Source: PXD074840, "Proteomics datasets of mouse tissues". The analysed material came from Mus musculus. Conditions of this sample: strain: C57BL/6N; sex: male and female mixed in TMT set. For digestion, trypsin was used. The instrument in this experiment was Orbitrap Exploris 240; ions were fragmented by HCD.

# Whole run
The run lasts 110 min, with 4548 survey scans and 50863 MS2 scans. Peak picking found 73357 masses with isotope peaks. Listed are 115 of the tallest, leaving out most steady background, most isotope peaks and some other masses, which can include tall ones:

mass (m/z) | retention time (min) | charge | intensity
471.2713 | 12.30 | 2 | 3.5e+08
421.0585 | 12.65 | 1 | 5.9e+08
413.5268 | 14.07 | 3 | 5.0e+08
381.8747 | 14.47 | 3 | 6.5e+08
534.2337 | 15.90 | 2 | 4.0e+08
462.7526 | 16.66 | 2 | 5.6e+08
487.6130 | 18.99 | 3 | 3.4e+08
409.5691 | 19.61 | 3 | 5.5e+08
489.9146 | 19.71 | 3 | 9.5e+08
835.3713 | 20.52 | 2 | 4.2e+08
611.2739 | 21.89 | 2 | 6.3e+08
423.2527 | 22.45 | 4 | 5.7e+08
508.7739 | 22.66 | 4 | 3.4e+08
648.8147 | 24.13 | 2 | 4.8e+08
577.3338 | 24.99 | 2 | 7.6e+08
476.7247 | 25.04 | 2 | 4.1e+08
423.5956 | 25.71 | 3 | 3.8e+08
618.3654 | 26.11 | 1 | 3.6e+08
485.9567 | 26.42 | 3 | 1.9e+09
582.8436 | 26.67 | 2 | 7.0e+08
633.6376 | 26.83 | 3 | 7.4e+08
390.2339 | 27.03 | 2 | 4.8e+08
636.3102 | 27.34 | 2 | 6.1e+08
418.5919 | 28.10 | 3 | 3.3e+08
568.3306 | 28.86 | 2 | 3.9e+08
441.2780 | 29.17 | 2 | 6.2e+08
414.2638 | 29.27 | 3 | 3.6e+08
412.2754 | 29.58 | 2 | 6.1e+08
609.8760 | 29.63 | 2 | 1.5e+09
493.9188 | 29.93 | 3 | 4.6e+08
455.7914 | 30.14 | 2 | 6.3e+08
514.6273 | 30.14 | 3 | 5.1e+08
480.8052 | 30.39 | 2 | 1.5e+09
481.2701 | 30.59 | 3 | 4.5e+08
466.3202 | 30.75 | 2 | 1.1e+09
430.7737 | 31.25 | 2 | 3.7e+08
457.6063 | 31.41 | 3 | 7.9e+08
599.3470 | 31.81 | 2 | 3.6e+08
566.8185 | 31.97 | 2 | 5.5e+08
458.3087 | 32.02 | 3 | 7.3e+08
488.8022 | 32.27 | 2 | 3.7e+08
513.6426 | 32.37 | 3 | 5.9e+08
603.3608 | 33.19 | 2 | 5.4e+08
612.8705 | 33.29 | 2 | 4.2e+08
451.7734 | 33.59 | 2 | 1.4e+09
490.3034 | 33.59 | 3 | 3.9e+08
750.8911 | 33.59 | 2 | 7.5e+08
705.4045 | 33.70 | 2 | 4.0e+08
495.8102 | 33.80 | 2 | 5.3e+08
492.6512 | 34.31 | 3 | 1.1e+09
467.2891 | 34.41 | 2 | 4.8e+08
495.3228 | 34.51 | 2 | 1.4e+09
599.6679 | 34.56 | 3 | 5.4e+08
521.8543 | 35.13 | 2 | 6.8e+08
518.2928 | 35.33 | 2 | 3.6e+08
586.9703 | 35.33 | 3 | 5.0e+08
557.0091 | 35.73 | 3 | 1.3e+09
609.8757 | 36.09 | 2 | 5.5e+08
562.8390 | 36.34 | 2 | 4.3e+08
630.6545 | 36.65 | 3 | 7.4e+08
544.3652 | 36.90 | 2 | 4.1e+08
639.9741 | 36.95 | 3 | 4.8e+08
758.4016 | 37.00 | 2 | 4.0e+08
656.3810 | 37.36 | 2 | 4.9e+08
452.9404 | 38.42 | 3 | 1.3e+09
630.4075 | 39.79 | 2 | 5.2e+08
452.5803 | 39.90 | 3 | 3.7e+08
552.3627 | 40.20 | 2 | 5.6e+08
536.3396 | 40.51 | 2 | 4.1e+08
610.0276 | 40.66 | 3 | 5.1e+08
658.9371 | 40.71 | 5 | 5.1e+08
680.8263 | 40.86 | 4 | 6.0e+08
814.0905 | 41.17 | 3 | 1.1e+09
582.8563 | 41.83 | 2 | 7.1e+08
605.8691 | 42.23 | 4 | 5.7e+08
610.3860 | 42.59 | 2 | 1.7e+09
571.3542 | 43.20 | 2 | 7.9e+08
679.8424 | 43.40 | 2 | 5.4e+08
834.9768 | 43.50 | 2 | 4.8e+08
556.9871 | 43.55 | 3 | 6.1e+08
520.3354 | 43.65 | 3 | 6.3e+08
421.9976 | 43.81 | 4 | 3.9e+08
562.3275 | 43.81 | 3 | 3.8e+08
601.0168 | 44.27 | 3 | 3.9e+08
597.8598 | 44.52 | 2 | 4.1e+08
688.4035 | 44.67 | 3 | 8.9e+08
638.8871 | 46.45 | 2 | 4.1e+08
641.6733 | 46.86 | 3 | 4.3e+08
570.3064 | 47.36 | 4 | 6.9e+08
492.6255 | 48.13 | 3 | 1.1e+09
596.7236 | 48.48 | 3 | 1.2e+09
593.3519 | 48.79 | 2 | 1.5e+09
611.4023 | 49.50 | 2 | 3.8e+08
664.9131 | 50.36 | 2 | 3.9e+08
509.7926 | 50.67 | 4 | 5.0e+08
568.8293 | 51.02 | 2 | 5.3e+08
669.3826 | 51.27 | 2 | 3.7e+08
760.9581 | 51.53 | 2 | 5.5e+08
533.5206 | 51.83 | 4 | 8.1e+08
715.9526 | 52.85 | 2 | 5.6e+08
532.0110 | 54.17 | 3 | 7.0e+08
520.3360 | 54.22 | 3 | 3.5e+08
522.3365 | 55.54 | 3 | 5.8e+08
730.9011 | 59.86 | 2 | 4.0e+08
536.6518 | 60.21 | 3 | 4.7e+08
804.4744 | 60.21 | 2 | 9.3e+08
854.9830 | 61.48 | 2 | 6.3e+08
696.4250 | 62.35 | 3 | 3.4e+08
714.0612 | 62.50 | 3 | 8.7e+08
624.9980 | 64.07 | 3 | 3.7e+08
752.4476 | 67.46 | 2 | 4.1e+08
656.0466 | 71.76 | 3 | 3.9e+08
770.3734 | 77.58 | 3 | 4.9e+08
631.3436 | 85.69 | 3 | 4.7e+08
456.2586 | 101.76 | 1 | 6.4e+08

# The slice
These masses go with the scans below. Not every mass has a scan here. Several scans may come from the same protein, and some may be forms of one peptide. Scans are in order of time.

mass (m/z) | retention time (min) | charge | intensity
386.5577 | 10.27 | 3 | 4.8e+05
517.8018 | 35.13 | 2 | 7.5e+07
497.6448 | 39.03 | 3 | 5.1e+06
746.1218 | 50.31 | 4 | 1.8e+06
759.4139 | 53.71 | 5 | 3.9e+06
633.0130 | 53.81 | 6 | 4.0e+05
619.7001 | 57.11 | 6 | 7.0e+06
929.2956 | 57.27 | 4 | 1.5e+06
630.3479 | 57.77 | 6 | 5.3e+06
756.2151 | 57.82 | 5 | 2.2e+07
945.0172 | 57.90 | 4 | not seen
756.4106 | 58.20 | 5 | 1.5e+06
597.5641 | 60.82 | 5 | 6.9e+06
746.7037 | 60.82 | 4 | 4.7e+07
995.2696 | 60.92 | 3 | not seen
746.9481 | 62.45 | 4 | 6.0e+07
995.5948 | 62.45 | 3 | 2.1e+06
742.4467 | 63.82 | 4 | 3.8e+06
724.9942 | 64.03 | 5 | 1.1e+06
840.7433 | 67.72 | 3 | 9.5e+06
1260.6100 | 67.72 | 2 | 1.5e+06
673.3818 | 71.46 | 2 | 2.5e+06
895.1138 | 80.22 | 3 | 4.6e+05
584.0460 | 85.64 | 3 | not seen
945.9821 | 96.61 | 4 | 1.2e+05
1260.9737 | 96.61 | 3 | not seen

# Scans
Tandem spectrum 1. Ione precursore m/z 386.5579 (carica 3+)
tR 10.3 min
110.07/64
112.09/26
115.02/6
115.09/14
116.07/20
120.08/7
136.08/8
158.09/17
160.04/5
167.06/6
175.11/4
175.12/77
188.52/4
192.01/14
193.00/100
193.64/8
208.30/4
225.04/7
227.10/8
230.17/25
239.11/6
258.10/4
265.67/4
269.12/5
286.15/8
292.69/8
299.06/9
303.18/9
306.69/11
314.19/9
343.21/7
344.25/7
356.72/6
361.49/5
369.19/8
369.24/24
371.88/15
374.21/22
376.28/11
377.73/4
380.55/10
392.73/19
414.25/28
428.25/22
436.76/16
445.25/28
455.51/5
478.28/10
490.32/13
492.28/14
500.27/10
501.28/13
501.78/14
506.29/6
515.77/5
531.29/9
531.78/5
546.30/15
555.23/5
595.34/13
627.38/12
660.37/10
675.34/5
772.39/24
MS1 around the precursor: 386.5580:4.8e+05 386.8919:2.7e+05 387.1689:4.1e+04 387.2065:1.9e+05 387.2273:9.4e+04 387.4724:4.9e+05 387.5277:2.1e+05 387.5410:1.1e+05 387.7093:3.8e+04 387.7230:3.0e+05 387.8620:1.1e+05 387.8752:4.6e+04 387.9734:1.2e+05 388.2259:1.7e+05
Interpretation: (tmt)-RPETAAQR [0.99]
Source protein: ERO1-like protein alpha (Ero1a, Q8R180)
Ion assignments:
immonium R-17: 112.09
y(1)-17: 158.09
y(1): 175.12
b(1)^2: 193.64
intact tag: 230.17
y(2)-17: 286.15
y(2): 303.18
b(3)^2: 306.69
y(3): 374.21
precursor-18^3: 380.55
b(5)^2: 392.73
b(6)^2: 428.25
y(4): 445.25
b(7)^2: 492.28
y(5): 546.30
b(3)-17: 595.34
y(6): 675.34
y(7): 772.39

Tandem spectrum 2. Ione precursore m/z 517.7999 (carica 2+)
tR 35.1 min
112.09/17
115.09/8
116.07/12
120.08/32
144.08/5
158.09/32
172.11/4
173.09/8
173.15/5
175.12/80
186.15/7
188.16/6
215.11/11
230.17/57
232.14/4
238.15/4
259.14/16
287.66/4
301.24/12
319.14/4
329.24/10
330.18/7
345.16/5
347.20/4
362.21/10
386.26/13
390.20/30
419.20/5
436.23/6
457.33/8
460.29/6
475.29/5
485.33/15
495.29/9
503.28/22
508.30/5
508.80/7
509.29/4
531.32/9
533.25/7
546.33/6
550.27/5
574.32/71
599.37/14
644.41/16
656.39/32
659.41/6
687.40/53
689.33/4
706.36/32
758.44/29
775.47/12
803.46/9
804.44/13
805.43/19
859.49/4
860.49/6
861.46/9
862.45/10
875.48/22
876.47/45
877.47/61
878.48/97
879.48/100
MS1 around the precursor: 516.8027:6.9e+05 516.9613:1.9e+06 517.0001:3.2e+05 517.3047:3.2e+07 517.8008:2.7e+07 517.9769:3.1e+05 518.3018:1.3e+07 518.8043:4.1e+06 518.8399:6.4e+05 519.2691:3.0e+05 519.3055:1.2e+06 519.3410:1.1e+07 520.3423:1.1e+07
Interpretation: (tmt)-VGVNGFGR [0.99]
Source protein: Glyceraldehyde-3-phosphate dehydrogenase (Gapdh, P16858)
Ion assignments:
immonium R-17: 112.09
immonium F: 120.08
y(1)-17: 158.09
y(1): 175.12
y(2)-17: 215.11
intact tag: 230.17
y(2): 232.14
a(1): 301.24
internal-NGF: 319.14
b(1): 329.24
b(2): 386.26
y(4)-17: 419.20
y(4): 436.23
a(3): 457.33
b(3): 485.33
precursor-18^2: 508.80
precursor-17^2: 509.29
y(5)-17: 533.25
y(5): 550.27
b(4): 599.37
b(5): 656.39
y(7)-17: 689.33
y(7): 706.36
a(6): 775.47
b(6): 803.46
b(7): 860.49

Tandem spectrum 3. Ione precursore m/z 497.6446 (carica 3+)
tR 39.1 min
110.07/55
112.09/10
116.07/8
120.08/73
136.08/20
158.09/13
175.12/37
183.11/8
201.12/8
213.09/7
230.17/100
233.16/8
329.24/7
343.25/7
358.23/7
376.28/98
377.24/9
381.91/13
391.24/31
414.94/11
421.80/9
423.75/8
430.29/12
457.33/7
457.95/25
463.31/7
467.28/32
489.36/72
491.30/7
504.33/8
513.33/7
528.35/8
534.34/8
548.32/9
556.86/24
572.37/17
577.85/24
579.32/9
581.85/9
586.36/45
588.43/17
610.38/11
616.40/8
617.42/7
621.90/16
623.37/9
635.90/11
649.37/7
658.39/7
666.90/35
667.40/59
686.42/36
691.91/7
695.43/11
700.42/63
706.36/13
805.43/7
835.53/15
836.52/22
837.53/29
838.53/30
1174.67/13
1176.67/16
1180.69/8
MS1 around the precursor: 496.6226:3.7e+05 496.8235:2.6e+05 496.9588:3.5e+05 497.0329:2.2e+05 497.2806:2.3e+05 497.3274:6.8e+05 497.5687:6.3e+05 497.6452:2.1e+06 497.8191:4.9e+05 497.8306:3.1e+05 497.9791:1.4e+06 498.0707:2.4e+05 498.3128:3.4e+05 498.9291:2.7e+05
Relative to scan 2, the neutral mass is about 456.33 Da heavier. The peaks in common include scan 2's b(1), y(1) and y(7).
Interpretation: (tmt)-VK(tmt)VGVNGFGR [0.90]
Source protein: Glyceraldehyde-3-phosphate dehydrogenase (Gapdh, P16858)
Ion assignments:
immonium R-17: 112.09
immonium F: 120.08
y(1)-17: 158.09
y(1): 175.12
intact tag: 230.17
b(1): 329.24
b(4)^2: 421.80
b(6)^2: 528.35
b(7)^2: 556.86
y(9)^2: 581.85
y(7): 706.36
y(8): 805.43

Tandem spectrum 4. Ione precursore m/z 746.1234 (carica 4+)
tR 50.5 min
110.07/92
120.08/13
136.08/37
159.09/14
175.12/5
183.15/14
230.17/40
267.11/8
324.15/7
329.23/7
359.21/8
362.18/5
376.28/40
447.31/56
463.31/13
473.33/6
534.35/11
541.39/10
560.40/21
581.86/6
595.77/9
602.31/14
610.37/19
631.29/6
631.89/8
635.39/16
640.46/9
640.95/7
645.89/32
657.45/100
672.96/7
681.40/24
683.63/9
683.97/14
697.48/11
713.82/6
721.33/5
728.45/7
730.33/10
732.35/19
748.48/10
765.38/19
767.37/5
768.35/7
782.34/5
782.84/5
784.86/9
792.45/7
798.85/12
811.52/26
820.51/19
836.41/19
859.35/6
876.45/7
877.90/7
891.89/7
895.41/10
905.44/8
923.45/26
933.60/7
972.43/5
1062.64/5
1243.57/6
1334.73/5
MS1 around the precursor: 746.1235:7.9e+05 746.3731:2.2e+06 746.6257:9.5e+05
Interpretation: none found

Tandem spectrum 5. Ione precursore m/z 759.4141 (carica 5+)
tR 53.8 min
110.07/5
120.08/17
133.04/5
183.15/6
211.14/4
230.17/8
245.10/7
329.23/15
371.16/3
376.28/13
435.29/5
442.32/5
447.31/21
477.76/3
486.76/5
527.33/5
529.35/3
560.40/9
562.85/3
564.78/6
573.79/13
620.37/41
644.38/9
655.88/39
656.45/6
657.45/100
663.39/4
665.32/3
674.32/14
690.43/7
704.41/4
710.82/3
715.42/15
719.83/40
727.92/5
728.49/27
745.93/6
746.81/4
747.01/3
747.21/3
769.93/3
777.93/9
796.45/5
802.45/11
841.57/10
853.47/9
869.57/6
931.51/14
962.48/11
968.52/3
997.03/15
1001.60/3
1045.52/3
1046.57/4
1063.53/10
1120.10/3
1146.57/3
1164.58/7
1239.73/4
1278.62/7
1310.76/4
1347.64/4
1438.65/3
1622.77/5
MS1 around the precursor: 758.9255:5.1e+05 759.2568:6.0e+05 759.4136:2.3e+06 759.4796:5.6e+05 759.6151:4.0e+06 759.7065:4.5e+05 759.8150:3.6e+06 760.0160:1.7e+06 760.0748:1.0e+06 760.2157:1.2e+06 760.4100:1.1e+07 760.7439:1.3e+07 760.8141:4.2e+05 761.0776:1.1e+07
Interpretation: (tmt)-RVIISAPSADAPM(ox)FVMGVNHEK(tmt)YDNSLK(tmt) [0.99]
Source protein: Glyceraldehyde-3-phosphate dehydrogenase (Gapdh, P16858)
Ion assignments:
immonium H: 110.07
immonium F: 120.08
intact tag: 230.17
internal-PSAD: 371.16
y(1): 376.28
b(6)^2: 435.29
b(8)^2: 527.33
b(9)^2: 562.85
b(10)^2: 620.37
b(11)^2: 655.88
y(7)^2: 663.39
y(4): 690.43
b(12)^2: 704.41
y(8)^2: 727.92
b(13)^2: 777.93
y(9)^2: 796.45
y(10)^2: 853.47
b(6): 869.57
y(12)^2: 931.51
y(6): 968.52
y(13)^2: 997.03
y(14)^2: 1046.57
y(15)^2: 1120.10
b(10): 1239.73
b(11): 1310.76

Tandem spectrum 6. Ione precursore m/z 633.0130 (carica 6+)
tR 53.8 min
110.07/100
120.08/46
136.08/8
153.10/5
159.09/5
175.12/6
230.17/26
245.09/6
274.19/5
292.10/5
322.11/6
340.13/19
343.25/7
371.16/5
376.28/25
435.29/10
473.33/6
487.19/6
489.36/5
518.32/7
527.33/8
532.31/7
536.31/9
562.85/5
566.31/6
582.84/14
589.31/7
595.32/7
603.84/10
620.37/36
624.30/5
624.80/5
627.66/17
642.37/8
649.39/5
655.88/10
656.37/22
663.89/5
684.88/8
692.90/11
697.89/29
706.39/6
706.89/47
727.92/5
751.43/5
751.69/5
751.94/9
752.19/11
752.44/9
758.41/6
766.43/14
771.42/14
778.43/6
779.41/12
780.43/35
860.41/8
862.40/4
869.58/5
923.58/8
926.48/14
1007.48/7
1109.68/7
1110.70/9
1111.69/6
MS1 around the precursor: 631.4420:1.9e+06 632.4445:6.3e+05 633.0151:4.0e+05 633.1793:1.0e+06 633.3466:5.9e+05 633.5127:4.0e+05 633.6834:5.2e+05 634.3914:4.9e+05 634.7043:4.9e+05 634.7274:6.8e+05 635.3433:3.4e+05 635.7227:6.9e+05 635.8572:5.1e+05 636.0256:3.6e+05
Interpretation: (tmt)-RVIISAPSADAPM(ox)FVMGVNHEK(tmt)YDNSLK(tmt) [0.45]; alternatively (tmt)-RVIISAPSADAPMFVM(ox)GVNHEK(tmt)YDNSLK(tmt) [0.45]
Source protein: Glyceraldehyde-3-phosphate dehydrogenase (Gapdh, P16858)
Ion assignments (top candidate):
immonium H: 110.07
immonium F: 120.08
immonium Y: 136.08
intact tag: 230.17
internal-PSAD: 371.16
y(1): 376.28
b(6)^2: 435.29
y(2): 489.36
b(8)-18^2: 518.32
b(8)^2: 527.33
b(9)^2: 562.85
b(10)^2: 620.37
y(8)^2: 727.92
b(6): 869.58

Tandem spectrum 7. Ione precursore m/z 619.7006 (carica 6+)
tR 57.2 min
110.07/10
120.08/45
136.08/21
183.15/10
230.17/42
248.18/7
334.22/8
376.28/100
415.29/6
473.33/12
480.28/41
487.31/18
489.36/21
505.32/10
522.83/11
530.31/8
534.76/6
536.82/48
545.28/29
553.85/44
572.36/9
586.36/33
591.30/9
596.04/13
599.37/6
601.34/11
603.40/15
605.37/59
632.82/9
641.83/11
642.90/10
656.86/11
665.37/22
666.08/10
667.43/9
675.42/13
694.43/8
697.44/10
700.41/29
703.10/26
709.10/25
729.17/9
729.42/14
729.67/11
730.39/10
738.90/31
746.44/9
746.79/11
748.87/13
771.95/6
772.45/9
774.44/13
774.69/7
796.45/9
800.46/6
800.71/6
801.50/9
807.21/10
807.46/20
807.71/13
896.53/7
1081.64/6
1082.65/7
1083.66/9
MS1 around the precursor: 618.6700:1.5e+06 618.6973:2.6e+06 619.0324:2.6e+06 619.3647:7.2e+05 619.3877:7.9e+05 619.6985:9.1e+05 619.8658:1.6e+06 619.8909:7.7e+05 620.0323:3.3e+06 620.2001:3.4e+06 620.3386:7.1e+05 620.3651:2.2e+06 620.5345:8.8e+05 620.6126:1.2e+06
Interpretation: (tmt)-AEN(deam)GK(tmt)LVINGK(tmt)PITIFQERDPTNIK(tmt) [0.95]
Source protein: Glyceraldehyde-3-phosphate dehydrogenase (Gapdh, P16858)
Ion assignments:
immonium F: 120.08
intact tag: 230.17
y(1): 376.28
internal-GK(tmt): 415.29
b(5)^2: 480.28
y(2): 489.36
internal-N(deam)GK(tmt): 530.31
b(6)^2: 536.82
b(3): 545.28
b(7)^2: 586.36
y(8)^2: 601.34
y(3): 603.40
b(8)^2: 642.90
y(9)-17^2: 656.86
y(9)^2: 665.37
y(10)-17^2: 730.39
y(10)^2: 738.90
y(16)^3: 772.45
y(5): 801.50

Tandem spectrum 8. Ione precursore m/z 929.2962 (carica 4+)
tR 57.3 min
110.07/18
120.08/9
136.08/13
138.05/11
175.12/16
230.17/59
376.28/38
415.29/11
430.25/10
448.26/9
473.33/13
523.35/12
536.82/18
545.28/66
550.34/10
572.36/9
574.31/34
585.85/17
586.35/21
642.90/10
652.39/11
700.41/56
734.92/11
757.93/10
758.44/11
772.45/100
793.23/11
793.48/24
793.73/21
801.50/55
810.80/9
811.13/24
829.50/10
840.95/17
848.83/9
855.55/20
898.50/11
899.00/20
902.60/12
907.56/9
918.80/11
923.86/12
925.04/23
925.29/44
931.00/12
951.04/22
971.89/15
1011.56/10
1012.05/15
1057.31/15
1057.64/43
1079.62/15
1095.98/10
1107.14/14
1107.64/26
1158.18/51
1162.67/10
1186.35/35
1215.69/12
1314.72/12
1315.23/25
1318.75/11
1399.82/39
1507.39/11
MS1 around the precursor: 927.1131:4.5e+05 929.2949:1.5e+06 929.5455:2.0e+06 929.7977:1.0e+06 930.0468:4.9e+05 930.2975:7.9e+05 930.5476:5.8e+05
Interpretation: (tmt)-AEN(deam)GK(tmt)LVINGK(tmt)PITIFQERDPTNIK(tmt) via the M+1 peak [0.55]
Source protein: Glyceraldehyde-3-phosphate dehydrogenase (Gapdh, P16858), if the peptide is right
Ion assignments:
immonium F: 120.08
intact tag: 230.17
y(1): 376.28
b(2): 430.25
b(6)^2: 536.82
b(3): 545.28
b(7)^2: 586.35
b(8)^2: 642.90
y(16)^3: 772.45
y(5): 801.50
y(14)^2: 951.04
y(16)^2: 1158.18

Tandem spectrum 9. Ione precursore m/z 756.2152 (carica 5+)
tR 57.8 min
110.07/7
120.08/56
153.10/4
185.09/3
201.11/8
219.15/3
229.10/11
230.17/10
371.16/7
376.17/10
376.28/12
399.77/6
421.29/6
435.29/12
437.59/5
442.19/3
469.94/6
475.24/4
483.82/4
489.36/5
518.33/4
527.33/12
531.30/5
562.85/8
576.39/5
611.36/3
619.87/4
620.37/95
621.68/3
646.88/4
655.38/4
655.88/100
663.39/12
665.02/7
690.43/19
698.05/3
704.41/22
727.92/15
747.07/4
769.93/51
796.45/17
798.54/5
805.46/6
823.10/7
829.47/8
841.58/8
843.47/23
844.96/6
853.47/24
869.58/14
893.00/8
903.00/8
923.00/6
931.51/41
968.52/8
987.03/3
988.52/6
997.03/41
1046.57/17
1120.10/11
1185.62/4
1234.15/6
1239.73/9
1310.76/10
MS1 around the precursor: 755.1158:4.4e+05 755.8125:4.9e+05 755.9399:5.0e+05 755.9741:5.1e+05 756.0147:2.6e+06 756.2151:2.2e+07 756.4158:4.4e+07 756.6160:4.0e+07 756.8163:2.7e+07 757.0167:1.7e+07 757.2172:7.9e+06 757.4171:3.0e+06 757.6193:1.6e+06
Against scan 5, the neutral mass is about 15.99 Da lighter. Shared peaks include that scan's y(7)^2, y(8)^2, y(9)^2, y(10)^2, y(12)^2, y(13)^2, y(14)^2 and y(15)^2. Shifted by that mass, divided by the ion's charge: that scan's b(13)^2 to 769.93.
Interpretation: (tmt)-RVIISAPSADAPMFVMGVNHEK(tmt)YDNSLK(tmt) [0.99]
Source protein: Glyceraldehyde-3-phosphate dehydrogenase (Gapdh, P16858)
Ion assignments:
immonium H: 110.07
immonium F: 120.08
internal-PS: 185.09
internal-PM-28: 201.11
internal-PM: 229.10
intact tag: 230.17
internal-PSAD: 371.16
internal-PMF: 376.17
y(1): 376.28
b(5)^2: 399.77
b(6)^2: 435.29
internal-PSADA: 442.19
internal-PMFV: 475.24
b(7)^2: 483.82
y(2): 489.36
b(8)-18^2: 518.33
b(8)^2: 527.33
y(9)^3: 531.30
b(9)^2: 562.85
y(3): 576.39
b(10)-18^2: 611.36
b(10)^2: 620.37
b(11)-18^2: 646.88
b(11)^2: 655.88
y(7)^2: 663.39
y(13)^3: 665.02
y(4): 690.43
y(14)^3: 698.05
b(12)^2: 704.41
y(8)^2: 727.92
y(15)^3: 747.07
b(13)^2: 769.93
y(9)^2: 796.45
b(5): 798.54
y(5): 805.46
y(17)^3: 823.10
a(6): 841.58
b(14)^2: 843.47
y(10)-17^2: 844.96
y(10)^2: 853.47
b(6): 869.58
b(15)^2: 893.00
y(11)^2: 903.00
y(12)-17^2: 923.00
y(12)^2: 931.51
y(6): 968.52
b(17)^2: 987.03
y(13)-17^2: 988.52
y(13)^2: 997.03
y(14)^2: 1046.57
y(15)^2: 1120.10
y(16)^2: 1185.62
y(17)^2: 1234.15
b(10): 1239.73
b(11): 1310.76

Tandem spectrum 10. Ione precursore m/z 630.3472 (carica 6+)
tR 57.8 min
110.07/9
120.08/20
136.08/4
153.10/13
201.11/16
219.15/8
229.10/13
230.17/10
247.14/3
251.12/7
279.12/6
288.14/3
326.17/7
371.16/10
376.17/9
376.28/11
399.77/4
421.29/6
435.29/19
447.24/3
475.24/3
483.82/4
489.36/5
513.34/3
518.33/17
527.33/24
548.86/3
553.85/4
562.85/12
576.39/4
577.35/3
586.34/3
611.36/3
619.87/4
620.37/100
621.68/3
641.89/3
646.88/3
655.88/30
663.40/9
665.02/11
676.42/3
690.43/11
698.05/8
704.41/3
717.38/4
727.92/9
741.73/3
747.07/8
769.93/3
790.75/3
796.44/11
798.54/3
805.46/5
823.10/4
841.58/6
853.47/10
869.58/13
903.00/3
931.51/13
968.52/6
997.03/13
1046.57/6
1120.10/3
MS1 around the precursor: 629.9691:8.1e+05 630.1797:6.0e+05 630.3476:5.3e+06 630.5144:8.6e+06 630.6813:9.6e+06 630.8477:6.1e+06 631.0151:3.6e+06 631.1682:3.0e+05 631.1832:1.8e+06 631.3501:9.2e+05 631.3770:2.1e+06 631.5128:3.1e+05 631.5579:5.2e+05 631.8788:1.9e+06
Same neutral mass as scan 9, in a different charge state and at about the same time. Shared peaks include that scan's y(12)^2, y(13)^2, y(13)^3, y(14)^2, y(14)^3, y(15)^2, y(15)^3 and y(17)^3.
Interpretation: (tmt)-RVIISAPSADAPMFVMGVNHEK(tmt)YDNSLK(tmt) [0.99]
Source protein: Glyceraldehyde-3-phosphate dehydrogenase (Gapdh, P16858)
Ion assignments:
immonium H: 110.07
immonium F: 120.08
immonium Y: 136.08
internal-PM-28: 201.11
internal-FV-28: 219.15
internal-PM: 229.10
intact tag: 230.17
internal-FV: 247.14
internal-MF-28: 251.12
internal-MF: 279.12
internal-VMG: 288.14
internal-PSAD: 371.16
internal-PMF: 376.17
y(1): 376.28
b(5)^2: 399.77
b(6)^2: 435.29
internal-PMFV: 475.24
b(7)^2: 483.82
y(2): 489.36
b(8)-18^2: 518.33
b(8)^2: 527.33
b(9)-18^2: 553.85
b(9)^2: 562.85
y(3): 576.39
b(10)-18^2: 611.36
b(10)^2: 620.37
b(11)-18^2: 646.88
b(11)^2: 655.88
y(7)^2: 663.40
y(13)^3: 665.02
y(4): 690.43
y(14)^3: 698.05
b(12)^2: 704.41
y(8)^2: 727.92
y(15)^3: 747.07
b(13)^2: 769.93
y(16)^3: 790.75
y(9)^2: 796.44
b(5): 798.54
y(5): 805.46
y(17)^3: 823.10
a(6): 841.58
y(10)^2: 853.47
b(6): 869.58
y(11)^2: 903.00
y(12)^2: 931.51
y(6): 968.52
y(13)^2: 997.03
y(14)^2: 1046.57
y(15)^2: 1120.10

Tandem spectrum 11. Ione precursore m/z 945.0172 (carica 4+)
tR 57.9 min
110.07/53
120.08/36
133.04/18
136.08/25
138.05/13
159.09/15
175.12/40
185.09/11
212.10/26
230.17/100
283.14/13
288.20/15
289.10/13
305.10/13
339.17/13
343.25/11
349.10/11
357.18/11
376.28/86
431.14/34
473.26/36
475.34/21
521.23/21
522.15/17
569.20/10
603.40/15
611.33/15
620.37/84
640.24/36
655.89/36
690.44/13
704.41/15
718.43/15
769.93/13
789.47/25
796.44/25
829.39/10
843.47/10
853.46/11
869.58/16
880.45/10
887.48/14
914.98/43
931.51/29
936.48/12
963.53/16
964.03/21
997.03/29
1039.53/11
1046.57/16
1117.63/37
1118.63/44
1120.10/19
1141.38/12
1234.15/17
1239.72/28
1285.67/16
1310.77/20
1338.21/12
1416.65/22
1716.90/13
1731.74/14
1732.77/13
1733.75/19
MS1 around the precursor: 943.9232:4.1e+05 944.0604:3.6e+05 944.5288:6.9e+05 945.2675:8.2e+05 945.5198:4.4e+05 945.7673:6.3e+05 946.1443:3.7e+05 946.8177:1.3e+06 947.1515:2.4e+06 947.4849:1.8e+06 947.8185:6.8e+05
The same neutral mass as scan 9, in a different charge state and at about the same time. Recurring here: that scan's y(4), y(9)^2, y(10)^2, y(12)^2, y(13)^2, y(14)^2, y(15)^2 and y(17)^2.
Interpretation: (tmt)-RVIISAPSADAPMFVMGVNHEK(tmt)YDNSLK(tmt) [0.90]
Source protein: Glyceraldehyde-3-phosphate dehydrogenase (Gapdh, P16858)
Ion assignments:
immonium H: 110.07
immonium F: 120.08
immonium Y: 136.08
intact tag: 230.17
y(1): 376.28
b(10)^2: 620.37
b(11)^2: 655.89
y(4): 690.44
b(12)^2: 704.41
b(13)^2: 769.93
y(9)^2: 796.44
b(14)^2: 843.47
y(10)^2: 853.46
b(6): 869.58
y(12)^2: 931.51
y(13)^2: 997.03
y(14)^2: 1046.57
y(15)^2: 1120.10
y(17)^2: 1234.15
b(10): 1239.72
b(11): 1310.77

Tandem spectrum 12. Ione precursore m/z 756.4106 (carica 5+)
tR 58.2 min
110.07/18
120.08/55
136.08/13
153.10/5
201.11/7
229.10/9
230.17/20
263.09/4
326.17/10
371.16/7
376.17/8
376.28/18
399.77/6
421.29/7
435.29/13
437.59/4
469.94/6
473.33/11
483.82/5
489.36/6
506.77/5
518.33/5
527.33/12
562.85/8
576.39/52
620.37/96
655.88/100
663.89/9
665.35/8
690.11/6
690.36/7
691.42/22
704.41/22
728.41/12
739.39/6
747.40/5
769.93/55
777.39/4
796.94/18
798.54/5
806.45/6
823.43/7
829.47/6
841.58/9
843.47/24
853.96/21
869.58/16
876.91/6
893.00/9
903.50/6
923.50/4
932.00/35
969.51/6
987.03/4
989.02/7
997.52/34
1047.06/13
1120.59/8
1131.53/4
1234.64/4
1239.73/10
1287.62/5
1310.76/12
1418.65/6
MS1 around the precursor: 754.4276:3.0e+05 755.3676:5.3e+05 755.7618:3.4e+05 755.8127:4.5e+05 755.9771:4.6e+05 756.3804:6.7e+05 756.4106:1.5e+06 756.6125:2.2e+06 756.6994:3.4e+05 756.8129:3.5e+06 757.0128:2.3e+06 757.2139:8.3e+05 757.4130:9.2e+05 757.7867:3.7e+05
Compared with scan 11, the neutral mass is about 0.98 Da heavier. Shared peaks include scan 11's b(10), b(10)^2, b(11), b(11)^2, b(12)^2, b(13)^2, b(14)^2 and y(1). Moved by the same mass, divided by the ion's charge: that scan's y(4) to 691.42, y(9)^2 to 796.94, y(10)^2 to 853.96, y(12)^2 to 932.00, y(13)^2 to 997.52.
Interpretation: (tmt)-RVIISAPSADAPMFVMGVNHEK(tmt)YDN(deam)SLK(tmt) [0.99]
Source protein: Glyceraldehyde-3-phosphate dehydrogenase (Gapdh, P16858)
Ion assignments:
immonium H: 110.07
immonium F: 120.08
immonium Y: 136.08
internal-PM-28: 201.11
internal-PM: 229.10
intact tag: 230.17
internal-PSAD: 371.16
internal-PMF: 376.17
y(1): 376.28
b(5)^2: 399.77
b(6)^2: 435.29
b(7)^2: 483.82
y(2): 489.36
b(8)-18^2: 518.33
b(8)^2: 527.33
b(9)^2: 562.85
y(3): 576.39
b(10)^2: 620.37
b(11)^2: 655.88
y(7)^2: 663.89
y(13)^3: 665.35
y(4): 691.42
b(12)^2: 704.41
y(8)^2: 728.41
y(15)^3: 747.40
b(13)^2: 769.93
y(9)^2: 796.94
b(5): 798.54
y(5): 806.45
y(17)^3: 823.43
a(6): 841.58
b(14)^2: 843.47
y(10)^2: 853.96
b(6): 869.58
b(15)^2: 893.00
y(11)^2: 903.50
y(12)-17^2: 923.50
y(12)^2: 932.00
y(6): 969.51
b(17)^2: 987.03
y(13)-17^2: 989.02
y(13)^2: 997.52
y(14)^2: 1047.06
y(15)^2: 1120.59
y(17)^2: 1234.64
b(10): 1239.73
b(11): 1310.76

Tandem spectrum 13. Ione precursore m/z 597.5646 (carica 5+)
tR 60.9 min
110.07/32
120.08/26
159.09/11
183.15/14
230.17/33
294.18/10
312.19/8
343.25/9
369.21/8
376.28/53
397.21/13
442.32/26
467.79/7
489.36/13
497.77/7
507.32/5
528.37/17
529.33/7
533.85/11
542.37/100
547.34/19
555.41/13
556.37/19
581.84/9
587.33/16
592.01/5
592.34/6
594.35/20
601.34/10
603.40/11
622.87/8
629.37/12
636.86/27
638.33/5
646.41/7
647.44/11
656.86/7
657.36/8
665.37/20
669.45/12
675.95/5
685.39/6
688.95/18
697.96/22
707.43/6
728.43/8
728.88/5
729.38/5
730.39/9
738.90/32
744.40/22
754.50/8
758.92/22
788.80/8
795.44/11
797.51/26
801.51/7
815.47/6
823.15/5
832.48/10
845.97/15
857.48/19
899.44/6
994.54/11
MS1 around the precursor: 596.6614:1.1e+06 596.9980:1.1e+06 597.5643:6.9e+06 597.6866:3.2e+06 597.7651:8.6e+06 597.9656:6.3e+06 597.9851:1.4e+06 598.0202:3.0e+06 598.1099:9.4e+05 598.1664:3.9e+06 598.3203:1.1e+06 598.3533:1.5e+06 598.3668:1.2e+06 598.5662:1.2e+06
Compared with scan 7, this peptide measures about 729.37 Da lighter. Shared peaks include scan 7's y(1), y(2), y(3), y(5), y(8)^2, y(9)^2 and y(10)^2.
Interpretation: (tmt)-LVINGK(tmt)PITIFQERDPTNIK(tmt) [0.99]
Source protein: Glyceraldehyde-3-phosphate dehydrogenase (Gapdh, P16858)
Ion assignments:
immonium F: 120.08
intact tag: 230.17
internal-PIT-18: 294.18
internal-PIT: 312.19
b(1): 343.25
y(1): 376.28
b(2): 442.32
y(2): 489.36
internal-NGK(tmt): 529.33
b(6)-17^2: 533.85
b(6)^2: 542.37
b(3): 555.41
y(8)^2: 601.34
y(3): 603.40
b(8)^2: 647.44
y(9)-17^2: 656.86
y(9)-17^2+i: 657.36
y(9)^2: 665.37
b(4): 669.45
b(9)-18^2: 688.95
b(9)^2: 697.96
b(15)^3: 728.43
y(10)-17^2: 730.39
y(10)^2: 738.90
b(10)^2: 754.50
y(11)^2: 795.44
y(5): 801.51
b(18)^3: 832.48
y(12)^2: 845.97
Probably mixed in: (tmt)-LVNLQHLDLLNNR (3+, m/z 597.69): b(3) 556.37, y(5) 629.37, y(6) 744.40, b(5) 797.51, y(7) 857.48, y(8) 994.54

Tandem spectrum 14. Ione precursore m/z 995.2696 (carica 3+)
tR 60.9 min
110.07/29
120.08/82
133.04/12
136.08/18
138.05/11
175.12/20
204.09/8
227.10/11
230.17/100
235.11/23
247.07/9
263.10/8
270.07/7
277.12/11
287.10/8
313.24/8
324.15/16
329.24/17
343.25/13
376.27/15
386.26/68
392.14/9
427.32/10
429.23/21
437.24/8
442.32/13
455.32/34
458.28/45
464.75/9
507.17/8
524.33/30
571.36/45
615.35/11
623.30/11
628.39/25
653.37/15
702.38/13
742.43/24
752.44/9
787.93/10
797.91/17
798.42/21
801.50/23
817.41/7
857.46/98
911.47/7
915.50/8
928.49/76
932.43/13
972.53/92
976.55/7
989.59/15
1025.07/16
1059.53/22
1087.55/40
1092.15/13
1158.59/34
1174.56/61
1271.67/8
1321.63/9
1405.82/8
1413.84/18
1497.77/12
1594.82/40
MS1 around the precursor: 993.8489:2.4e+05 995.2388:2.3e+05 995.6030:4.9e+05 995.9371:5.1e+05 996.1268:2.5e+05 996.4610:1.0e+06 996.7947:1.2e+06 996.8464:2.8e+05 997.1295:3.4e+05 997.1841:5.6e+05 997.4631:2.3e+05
The same neutral mass as scan 13, at another charge and at about the same time. Recurring here: scan 13's b(1), b(2), y(1) and y(5).
Interpretation: (tmt)-LVINGK(tmt)PITIFQERDPTNIK(tmt) [0.60]
Source protein: Glyceraldehyde-3-phosphate dehydrogenase (Gapdh, P16858), if the peptide is right
Ion assignments:
immonium F: 120.08
intact tag: 230.17
b(1): 343.25
y(1): 376.27
b(2): 442.32
y(5): 801.50
precursor-17^3: 989.59
b(15)^2: 1092.15

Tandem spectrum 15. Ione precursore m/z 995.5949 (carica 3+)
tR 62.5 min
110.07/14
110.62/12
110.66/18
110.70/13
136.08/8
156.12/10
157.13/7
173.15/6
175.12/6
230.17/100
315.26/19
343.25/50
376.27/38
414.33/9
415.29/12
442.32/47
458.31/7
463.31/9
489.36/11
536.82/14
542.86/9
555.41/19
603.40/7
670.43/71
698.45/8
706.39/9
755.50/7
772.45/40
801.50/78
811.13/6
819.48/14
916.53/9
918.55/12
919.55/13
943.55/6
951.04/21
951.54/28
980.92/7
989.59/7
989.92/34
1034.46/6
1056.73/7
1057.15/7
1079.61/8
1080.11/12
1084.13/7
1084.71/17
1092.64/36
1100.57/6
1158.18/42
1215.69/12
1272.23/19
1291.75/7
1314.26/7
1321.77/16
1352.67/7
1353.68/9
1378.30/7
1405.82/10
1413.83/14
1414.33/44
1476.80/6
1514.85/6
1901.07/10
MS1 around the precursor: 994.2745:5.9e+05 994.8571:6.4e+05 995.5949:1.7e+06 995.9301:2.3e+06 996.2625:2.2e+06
Relative to scan 13, the neutral mass is about 0.98 Da heavier. Recurring here: that scan's b(1), b(2), b(3), y(1), y(2), y(3) and y(5). Shifted by that mass, divided by the ion's charge: that scan's b(4) to 670.43, b(6)^2 to 542.86, b(9)^2 to 698.45.
Interpretation: (tmt)-LVIN(deam)GK(tmt)PITIFQERDPTNIK(tmt) [0.99]
Source protein: Glyceraldehyde-3-phosphate dehydrogenase (Gapdh, P16858)
Ion assignments:
intact tag: 230.17
a(1): 315.26
b(1): 343.25
y(1): 376.27
a(2): 414.33
internal-GK(tmt): 415.29
b(2): 442.32
y(2): 489.36
y(7)^2: 536.82
b(6)^2: 542.86
b(3): 555.41
y(3): 603.40
b(4): 670.43
b(9)^2: 698.45
y(5): 801.50
y(6): 916.53
y(14)^2: 951.04
y(14)^2+i: 951.54
precursor-18^3: 989.59
precursor-17^3: 989.92
b(15)-17^2: 1084.13
b(6): 1084.71
b(15)^2: 1092.64
y(16)^2: 1158.18
y(17)^2: 1215.69
y(18)^2: 1272.23
y(19)^2: 1321.77
y(10): 1476.80
y(14): 1901.07

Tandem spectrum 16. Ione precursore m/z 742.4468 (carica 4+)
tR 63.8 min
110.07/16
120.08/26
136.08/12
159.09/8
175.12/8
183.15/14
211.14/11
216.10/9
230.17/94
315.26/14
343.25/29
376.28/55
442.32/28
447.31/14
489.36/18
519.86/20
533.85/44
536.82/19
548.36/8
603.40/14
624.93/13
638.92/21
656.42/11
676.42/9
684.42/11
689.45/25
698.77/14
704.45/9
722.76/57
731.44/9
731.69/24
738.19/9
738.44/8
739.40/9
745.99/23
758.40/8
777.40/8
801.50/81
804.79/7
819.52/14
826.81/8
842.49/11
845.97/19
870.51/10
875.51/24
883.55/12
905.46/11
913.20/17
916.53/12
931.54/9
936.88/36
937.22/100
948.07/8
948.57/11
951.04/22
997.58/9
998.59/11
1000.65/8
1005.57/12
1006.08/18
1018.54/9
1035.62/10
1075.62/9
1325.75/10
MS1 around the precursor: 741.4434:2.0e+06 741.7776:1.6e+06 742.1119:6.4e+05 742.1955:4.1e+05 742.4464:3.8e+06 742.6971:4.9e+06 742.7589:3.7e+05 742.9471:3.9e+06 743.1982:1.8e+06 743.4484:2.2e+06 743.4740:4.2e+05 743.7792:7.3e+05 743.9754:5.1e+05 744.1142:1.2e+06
Relative to scan 13, this peptide measures about 17.03 Da lighter. Recurring here: that scan's b(1), b(2), y(1), y(2), y(3), y(5) and y(12)^2. Moved by the same mass, divided by the ion's charge: scan 13's b(6)^2 to 533.85, b(8)^2 to 638.92, b(9)^2 to 689.45, b(10)^2 to 745.99, b(15)^3 to 722.76.
Interpretation: (tmt)-LVIN(-nh3)GK(tmt)PITIFQERDPTNIK(tmt) [0.70]
Source protein: Glyceraldehyde-3-phosphate dehydrogenase (Gapdh, P16858), if the peptide is right
Ion assignments:
immonium F: 120.08
internal-PI-28: 183.15
internal-PI: 211.14
internal-TN: 216.10
intact tag: 230.17
a(1): 315.26
b(1): 343.25
y(1): 376.28
b(2): 442.32
y(2): 489.36
b(6)^2: 533.85
y(7)^2: 536.82
y(3): 603.40
b(8)^2: 638.92
b(14)^3: 684.42
b(9)^2: 689.45
y(4): 704.45
b(15)^3: 722.76
precursor-17^4: 738.19
precursor-17^4+i: 738.44
b(10)^2: 745.99
y(5): 801.50
y(17)^3: 804.79
b(11)^2: 819.52
b(18)^3: 826.81
y(18)^3: 842.49
y(12)^2: 845.97
y(19)^3: 875.51
b(12)^2: 883.55
y(6): 916.53
b(13)^2: 948.07
b(13)^2+i: 948.57
y(14)^2: 951.04

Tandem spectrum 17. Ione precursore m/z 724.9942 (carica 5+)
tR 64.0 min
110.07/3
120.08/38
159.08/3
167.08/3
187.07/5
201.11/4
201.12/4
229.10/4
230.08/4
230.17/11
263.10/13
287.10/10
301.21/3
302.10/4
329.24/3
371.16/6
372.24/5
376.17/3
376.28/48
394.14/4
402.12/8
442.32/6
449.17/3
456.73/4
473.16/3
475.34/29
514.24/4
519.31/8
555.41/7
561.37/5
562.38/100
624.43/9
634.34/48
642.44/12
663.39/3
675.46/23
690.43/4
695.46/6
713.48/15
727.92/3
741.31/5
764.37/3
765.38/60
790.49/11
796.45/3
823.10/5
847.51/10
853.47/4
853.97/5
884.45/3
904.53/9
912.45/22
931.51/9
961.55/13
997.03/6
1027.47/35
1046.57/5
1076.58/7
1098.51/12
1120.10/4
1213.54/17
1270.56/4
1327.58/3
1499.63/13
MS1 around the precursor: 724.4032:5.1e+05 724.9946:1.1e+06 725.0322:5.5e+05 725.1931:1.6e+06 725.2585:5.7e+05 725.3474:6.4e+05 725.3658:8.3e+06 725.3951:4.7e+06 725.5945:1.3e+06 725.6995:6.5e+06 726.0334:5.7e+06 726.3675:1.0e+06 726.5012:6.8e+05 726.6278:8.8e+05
Relative to scan 10, this peptide measures about 156.10 Da lighter. The peaks in common include scan 10's y(8)^2, y(9)^2, y(10)^2, y(12)^2, y(13)^2, y(14)^2, y(15)^2 and y(17)^3. Moved by the same mass: that scan's b(5) to 642.44 (b(4) here), b(6) to 713.48 (b(5) here).
Interpretation: (tmt)-VIISAPSADAPMFVMGVNHEK(tmt)YDNSLK(tmt) [0.99]
Source protein: Glyceraldehyde-3-phosphate dehydrogenase (Gapdh, P16858)
Ion assignments:
immonium H: 110.07
immonium F: 120.08
intact tag: 230.17
b(1): 329.24
internal-PSAD: 371.16
internal-PMF: 376.17
y(1): 376.28
b(2): 442.32
b(3): 555.41
b(4)-18: 624.43
b(4): 642.44
y(7)^2: 663.39
y(4): 690.43
b(5)-18: 695.46
b(5): 713.48
y(8)^2: 727.92
y(9)^2: 796.45
y(17)^3: 823.10
y(10)^2: 853.47
y(10)^2+i: 853.97
y(12)^2: 931.51
y(13)^2: 997.03
y(14)^2: 1046.57
y(15)^2: 1120.10
Probably mixed in: (tmt)-AAFDMFDADGGGDISVK(tmt) (3+, m/z 725.37): b(2) 372.24, y(2) 475.34, b(3) 519.31, y(3) 562.38, b(4) 634.34, y(4) 675.46, b(5) 765.38, y(5) 790.49, y(6) 847.51, y(7) 904.53, b(6) 912.45, y(8) 961.55, b(7) 1027.47, y(9) 1076.58, b(8) 1098.51, b(9) 1213.54, b(10) 1270.56, b(11) 1327.58, b(13) 1499.63

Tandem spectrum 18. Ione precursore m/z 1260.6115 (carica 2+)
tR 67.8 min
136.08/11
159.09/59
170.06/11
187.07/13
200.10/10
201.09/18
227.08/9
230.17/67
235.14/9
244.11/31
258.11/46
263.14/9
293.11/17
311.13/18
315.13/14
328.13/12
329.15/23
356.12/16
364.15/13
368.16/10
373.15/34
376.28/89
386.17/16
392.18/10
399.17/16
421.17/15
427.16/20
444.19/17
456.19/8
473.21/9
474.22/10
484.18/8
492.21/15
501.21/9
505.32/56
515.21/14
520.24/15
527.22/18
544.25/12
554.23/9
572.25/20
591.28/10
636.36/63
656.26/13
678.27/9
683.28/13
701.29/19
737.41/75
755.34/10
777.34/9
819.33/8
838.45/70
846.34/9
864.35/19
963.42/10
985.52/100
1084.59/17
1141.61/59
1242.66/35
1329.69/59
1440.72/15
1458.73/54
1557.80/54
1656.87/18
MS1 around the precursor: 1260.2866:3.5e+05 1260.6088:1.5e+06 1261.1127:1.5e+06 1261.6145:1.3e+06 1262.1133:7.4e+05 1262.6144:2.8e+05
Interpretation: WGEAGAEYVVESTGVFTTMEK(tmt) [0.99]
Source protein: Glyceraldehyde-3-phosphate dehydrogenase (Gapdh, P16858)
Ion assignments:
immonium Y: 136.08
immonium W: 159.09
internal-GE: 187.07
internal-AGA: 200.10
internal-EA: 201.09
intact tag: 230.17
internal-YV-28: 235.14
b(2): 244.11
internal-GEA: 258.11
internal-YV: 263.14
internal-EY: 293.11
internal-GEAG: 315.13
internal-EAGA: 329.15
internal-AEY: 364.15
b(3): 373.15
y(1): 376.28
internal-EYV: 392.18
internal-GAEY: 421.17
b(4): 444.19
a(5): 473.21
b(5): 501.21
y(2): 505.32
a(6): 544.25
b(6)-18: 554.23
b(6): 572.25
y(3): 636.36
b(7)-18: 683.28
b(7): 701.29
y(4): 737.41
y(5): 838.45
b(8)-18: 846.34
b(8): 864.35
b(9): 963.42
y(6): 985.52
y(7): 1084.59
y(8): 1141.61
y(9): 1242.66
y(10): 1329.69
y(11)-18: 1440.72
y(11): 1458.73
y(12): 1557.80
y(13): 1656.87

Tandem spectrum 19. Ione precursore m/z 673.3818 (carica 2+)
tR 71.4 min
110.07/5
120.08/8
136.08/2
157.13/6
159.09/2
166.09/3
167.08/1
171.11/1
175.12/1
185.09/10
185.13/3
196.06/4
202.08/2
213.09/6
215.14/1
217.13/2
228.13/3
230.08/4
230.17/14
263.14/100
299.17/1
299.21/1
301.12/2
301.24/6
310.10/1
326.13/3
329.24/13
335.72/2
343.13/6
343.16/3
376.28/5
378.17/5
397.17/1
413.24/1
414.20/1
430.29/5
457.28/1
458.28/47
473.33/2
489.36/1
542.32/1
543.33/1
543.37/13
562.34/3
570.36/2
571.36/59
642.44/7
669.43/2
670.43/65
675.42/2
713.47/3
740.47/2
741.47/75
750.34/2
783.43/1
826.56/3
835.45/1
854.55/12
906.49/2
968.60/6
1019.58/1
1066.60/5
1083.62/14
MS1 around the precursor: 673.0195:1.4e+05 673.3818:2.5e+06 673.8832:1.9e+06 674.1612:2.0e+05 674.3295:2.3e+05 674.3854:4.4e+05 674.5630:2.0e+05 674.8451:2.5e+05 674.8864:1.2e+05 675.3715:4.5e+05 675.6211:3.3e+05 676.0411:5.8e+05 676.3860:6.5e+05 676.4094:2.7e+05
Interpretation: (tmt)-VEIVAINDPF [0.99]
Source protein: Glyceraldehyde-3-phosphate dehydrogenase (Gapdh, P16858)
Ion assignments:
immonium F: 120.08
internal-AI-28: 157.13
y(1): 166.09
internal-VA: 171.11
internal-DP-28: 185.09
internal-AI: 185.13
internal-ND-28: 202.08
internal-DP: 213.09
internal-IN: 228.13
internal-ND: 230.08
intact tag: 230.17
y(2): 263.14
internal-AIN: 299.17
a(1): 301.24
b(1): 329.24
internal-IND: 343.16
y(3): 378.17
internal-EIVA: 413.24
internal-AIND: 414.20
a(2): 430.29
b(2): 458.28
a(3): 543.37
b(3): 571.36
a(4): 642.44
b(4): 670.43
a(5): 713.47
b(5): 741.47
a(6): 826.56
b(6): 854.55
b(7): 968.60
b(8)-17: 1066.60
b(8): 1083.62

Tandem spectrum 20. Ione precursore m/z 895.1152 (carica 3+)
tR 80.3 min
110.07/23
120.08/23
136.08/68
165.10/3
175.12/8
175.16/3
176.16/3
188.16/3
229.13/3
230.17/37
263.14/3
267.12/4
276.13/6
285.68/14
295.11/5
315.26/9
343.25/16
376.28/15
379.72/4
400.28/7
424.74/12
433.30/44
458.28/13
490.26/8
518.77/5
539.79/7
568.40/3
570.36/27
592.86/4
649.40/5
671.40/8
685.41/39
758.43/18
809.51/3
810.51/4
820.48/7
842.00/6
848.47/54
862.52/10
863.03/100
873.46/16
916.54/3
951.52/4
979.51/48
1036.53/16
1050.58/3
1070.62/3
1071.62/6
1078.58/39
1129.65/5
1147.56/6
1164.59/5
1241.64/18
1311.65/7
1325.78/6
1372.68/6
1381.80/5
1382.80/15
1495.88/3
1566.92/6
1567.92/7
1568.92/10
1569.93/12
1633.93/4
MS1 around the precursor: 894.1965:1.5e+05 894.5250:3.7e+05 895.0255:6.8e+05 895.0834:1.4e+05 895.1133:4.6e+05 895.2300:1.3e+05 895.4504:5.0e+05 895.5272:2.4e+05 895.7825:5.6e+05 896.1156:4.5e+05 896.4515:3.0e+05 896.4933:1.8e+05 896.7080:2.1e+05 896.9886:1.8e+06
Interpretation: (tmt)-IDLNYMVYMFQYDSTHGK(tmt) [0.99]
Source protein: Glyceraldehyde-3-phosphate dehydrogenase (Gapdh, P16858)
Ion assignments:
immonium H: 110.07
immonium F: 120.08
immonium Y: 136.08
intact tag: 230.17
internal-VY: 263.14
internal-YM-28: 267.12
internal-FQ: 276.13
y(3)^2: 285.68
internal-YM: 295.11
a(1): 315.26
b(1): 343.25
y(1): 376.28
y(5)^2: 379.72
y(2): 433.30
b(2): 458.28
y(7)^2: 518.77
y(3): 570.36
y(4): 671.40
b(4): 685.41
y(5): 758.43
a(5): 820.48
b(5): 848.47
y(6): 873.46
a(6): 951.52
b(6): 979.51
y(7): 1036.53
a(7): 1050.58
b(7): 1078.58
y(8)-17: 1147.56
y(8): 1164.59
b(8): 1241.64
y(9): 1311.65
b(9): 1372.68

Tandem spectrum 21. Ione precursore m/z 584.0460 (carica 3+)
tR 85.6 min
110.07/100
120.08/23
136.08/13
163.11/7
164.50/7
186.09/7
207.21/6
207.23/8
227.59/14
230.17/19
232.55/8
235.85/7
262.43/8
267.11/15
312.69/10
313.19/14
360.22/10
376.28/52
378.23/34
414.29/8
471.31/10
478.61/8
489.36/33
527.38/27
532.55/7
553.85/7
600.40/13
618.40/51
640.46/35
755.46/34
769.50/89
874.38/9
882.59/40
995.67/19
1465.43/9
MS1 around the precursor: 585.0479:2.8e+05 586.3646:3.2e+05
Interpretation: (tmt)-ALLLEILHEIK(tmt) [0.99]
Source protein: ERO1-like protein alpha (Ero1a, Q8R180)
Ion assignments:
immonium H: 110.07
intact tag: 230.17
internal-HE: 267.11
y(1): 376.28
y(4)^2: 378.23
b(2): 414.29
y(2): 489.36
b(3): 527.38
y(3)-18: 600.40
y(3): 618.40
b(4): 640.46
y(4): 755.46
b(5): 769.50
b(6): 882.59
b(7): 995.67

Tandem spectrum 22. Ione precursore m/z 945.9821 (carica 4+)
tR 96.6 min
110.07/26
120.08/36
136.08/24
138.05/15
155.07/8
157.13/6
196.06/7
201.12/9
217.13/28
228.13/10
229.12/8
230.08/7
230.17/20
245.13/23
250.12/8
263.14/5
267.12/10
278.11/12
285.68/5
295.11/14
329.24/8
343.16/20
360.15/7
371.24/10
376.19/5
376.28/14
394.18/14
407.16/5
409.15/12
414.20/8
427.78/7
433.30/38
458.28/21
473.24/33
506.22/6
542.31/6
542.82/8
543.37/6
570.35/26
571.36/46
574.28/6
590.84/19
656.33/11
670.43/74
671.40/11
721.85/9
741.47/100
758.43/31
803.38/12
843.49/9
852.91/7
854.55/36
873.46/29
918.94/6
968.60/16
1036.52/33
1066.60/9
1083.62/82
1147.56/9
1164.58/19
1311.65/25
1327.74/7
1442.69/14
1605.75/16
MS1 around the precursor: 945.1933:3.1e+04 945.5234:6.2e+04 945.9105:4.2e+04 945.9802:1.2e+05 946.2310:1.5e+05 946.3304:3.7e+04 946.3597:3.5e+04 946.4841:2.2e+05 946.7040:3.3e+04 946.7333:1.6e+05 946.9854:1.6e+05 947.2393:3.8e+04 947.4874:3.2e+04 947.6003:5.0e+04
Relative to scan 20, the neutral mass is about 1097.58 Da heavier. Shared peaks include that scan's y(3), y(3)^2, y(4), y(5), y(6), y(7), y(8) and y(9).
Interpretation: (tmt)-VEIVAINDPFIDLNYMVYMFQYDSTHGK(tmt) [0.99]
Source protein: Glyceraldehyde-3-phosphate dehydrogenase (Gapdh, P16858)
Ion assignments:
immonium H: 110.07
immonium F: 120.08
immonium Y: 136.08
internal-ID-28: 201.12
internal-PF-28: 217.13
internal-IN: 228.13
internal-ID: 229.12
internal-ND: 230.08
intact tag: 230.17
internal-PF: 245.13
internal-NY-28: 250.12
internal-VY: 263.14
internal-YM-28: 267.12
internal-NY: 278.11
y(3)^2: 285.68
internal-YM: 295.11
b(1): 329.24
internal-IND: 343.16
internal-DPF: 360.15
internal-FID: 376.19
y(1): 376.28
internal-YMV: 394.18
internal-QYD: 407.16
internal-NYM: 409.15
internal-AIND: 414.20
y(2): 433.30
b(2): 458.28
internal-DPFI: 473.24
internal-DLNY: 506.22
a(3): 543.37
y(3): 570.35
b(3): 571.36
y(8)-17^2: 574.28
y(9)^2: 656.33
b(4): 670.43
y(4): 671.40
y(10)^2: 721.85
b(5): 741.47
y(5): 758.43
y(11)^2: 803.38
y(12)^2: 852.91
b(6): 854.55
y(6): 873.46
b(7): 968.60
y(7): 1036.52
b(8)-17: 1066.60
b(8): 1083.62
y(8)-17: 1147.56
y(8): 1164.58
y(9): 1311.65
b(10): 1327.74
y(10): 1442.69
y(11): 1605.75

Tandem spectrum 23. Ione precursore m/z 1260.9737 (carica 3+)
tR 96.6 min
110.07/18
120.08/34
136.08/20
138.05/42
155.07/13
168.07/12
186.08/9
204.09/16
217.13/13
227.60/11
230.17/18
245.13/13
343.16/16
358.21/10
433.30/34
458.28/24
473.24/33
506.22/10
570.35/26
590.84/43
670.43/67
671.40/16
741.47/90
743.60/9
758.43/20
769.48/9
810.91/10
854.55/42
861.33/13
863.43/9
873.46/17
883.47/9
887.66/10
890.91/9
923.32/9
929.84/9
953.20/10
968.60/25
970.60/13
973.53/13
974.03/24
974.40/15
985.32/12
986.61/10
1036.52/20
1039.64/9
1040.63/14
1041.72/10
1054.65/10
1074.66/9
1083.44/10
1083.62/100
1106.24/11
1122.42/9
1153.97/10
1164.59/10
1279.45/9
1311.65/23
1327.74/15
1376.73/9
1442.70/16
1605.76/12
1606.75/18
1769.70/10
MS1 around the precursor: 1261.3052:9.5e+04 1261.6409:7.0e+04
The same neutral mass as scan 22, in a different charge state and at about the same time. The peaks in common include scan 22's y(4), y(5), y(6), y(7), y(8), y(9), y(10) and y(11).
Interpretation: (tmt)-VEIVAINDPFIDLNYMVYMFQYDSTHGK(tmt) [0.99]
Source protein: Glyceraldehyde-3-phosphate dehydrogenase (Gapdh, P16858)
Ion assignments:
immonium H: 110.07
immonium F: 120.08
immonium Y: 136.08
internal-PF-28: 217.13
intact tag: 230.17
internal-PF: 245.13
internal-IND: 343.16
internal-PFI: 358.21
y(2): 433.30
b(2): 458.28
internal-DPFI: 473.24
internal-DLNY: 506.22
y(3): 570.35
b(4): 670.43
y(4): 671.40
b(5): 741.47
y(5): 758.43
b(6): 854.55
y(6): 873.46
b(7): 968.60
y(7): 1036.52
b(8): 1083.62
y(8): 1164.59
y(9): 1311.65
b(10): 1327.74
y(10): 1442.70
y(11): 1605.76
y(11)+i: 1606.75

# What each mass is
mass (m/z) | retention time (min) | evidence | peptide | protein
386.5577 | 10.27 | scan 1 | (tmt)-RPETAAQR | Ero1a
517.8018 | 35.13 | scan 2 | (tmt)-VGVNGFGR | Gapdh
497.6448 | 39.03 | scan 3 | (tmt)-VK(tmt)VGVNGFGR | Gapdh
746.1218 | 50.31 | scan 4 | unassigned | -
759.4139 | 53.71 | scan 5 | (tmt)-RVIISAPSADAPM(ox)FVMGVNHEK(tmt)YDNSLK(tmt) | Gapdh
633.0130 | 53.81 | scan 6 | (tmt)-RVIISAPSADAPM(ox)FVMGVNHEK(tmt)YDNSLK(tmt) (site uncertain) | Gapdh
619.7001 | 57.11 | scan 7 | (tmt)-AEN(deam)GK(tmt)LVINGK(tmt)PITIFQERDPTNIK(tmt) | Gapdh
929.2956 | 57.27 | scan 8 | (tmt)-AEN(deam)GK(tmt)LVINGK(tmt)PITIFQERDPTNIK(tmt) via the M+1 peak (uncertain) | Gapdh, if the peptide is right
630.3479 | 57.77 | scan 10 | (tmt)-RVIISAPSADAPMFVMGVNHEK(tmt)YDNSLK(tmt) | Gapdh
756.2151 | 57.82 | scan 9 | (tmt)-RVIISAPSADAPMFVMGVNHEK(tmt)YDNSLK(tmt) | Gapdh
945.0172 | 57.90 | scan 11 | (tmt)-RVIISAPSADAPMFVMGVNHEK(tmt)YDNSLK(tmt) | Gapdh
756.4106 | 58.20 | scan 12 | (tmt)-RVIISAPSADAPMFVMGVNHEK(tmt)YDN(deam)SLK(tmt) | Gapdh
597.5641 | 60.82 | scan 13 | (tmt)-LVINGK(tmt)PITIFQERDPTNIK(tmt) | Gapdh
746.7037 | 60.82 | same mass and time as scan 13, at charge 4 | (tmt)-LVINGK(tmt)PITIFQERDPTNIK(tmt) | Gapdh
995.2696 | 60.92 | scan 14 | (tmt)-LVINGK(tmt)PITIFQERDPTNIK(tmt) (uncertain) | Gapdh, if the peptide is right
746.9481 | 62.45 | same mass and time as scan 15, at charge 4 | (tmt)-LVIN(deam)GK(tmt)PITIFQERDPTNIK(tmt) | Gapdh
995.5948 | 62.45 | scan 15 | (tmt)-LVIN(deam)GK(tmt)PITIFQERDPTNIK(tmt) | Gapdh
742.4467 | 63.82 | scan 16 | (tmt)-LVIN(-nh3)GK(tmt)PITIFQERDPTNIK(tmt) (uncertain) | Gapdh, if the peptide is right
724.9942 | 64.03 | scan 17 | (tmt)-VIISAPSADAPMFVMGVNHEK(tmt)YDNSLK(tmt) | Gapdh
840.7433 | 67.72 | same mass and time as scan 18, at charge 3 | WGEAGAEYVVESTGVFTTMEK(tmt) | Gapdh
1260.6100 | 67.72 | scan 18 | WGEAGAEYVVESTGVFTTMEK(tmt) | Gapdh
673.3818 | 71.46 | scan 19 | (tmt)-VEIVAINDPF | Gapdh
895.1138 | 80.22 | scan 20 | (tmt)-IDLNYMVYMFQYDSTHGK(tmt) | Gapdh
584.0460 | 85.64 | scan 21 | (tmt)-ALLLEILHEIK(tmt) | Ero1a
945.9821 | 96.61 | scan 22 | (tmt)-VEIVAINDPFIDLNYMVYMFQYDSTHGK(tmt) | Gapdh
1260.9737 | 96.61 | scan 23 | (tmt)-VEIVAINDPFIDLNYMVYMFQYDSTHGK(tmt) | Gapdh

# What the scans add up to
- Scans 1 and 21: 2 peptides of ERO1-like protein alpha (Ero1a, Q8R180). These scans cover residues 27-34 and 338-348 of its 464 residues.
- Scans 2, 3, 5, 6, 7, 9, 10, 11, 12, 13, 15, 17, 18, 19, 20, 22 and 23: 10 peptides of Glyceraldehyde-3-phosphate dehydrogenase (Gapdh, P16858). These scans cover residues 2-11, 26-53, 60-105 and 116-143 of its 333 residues. Scans 8, 14 and 16 may belong here too.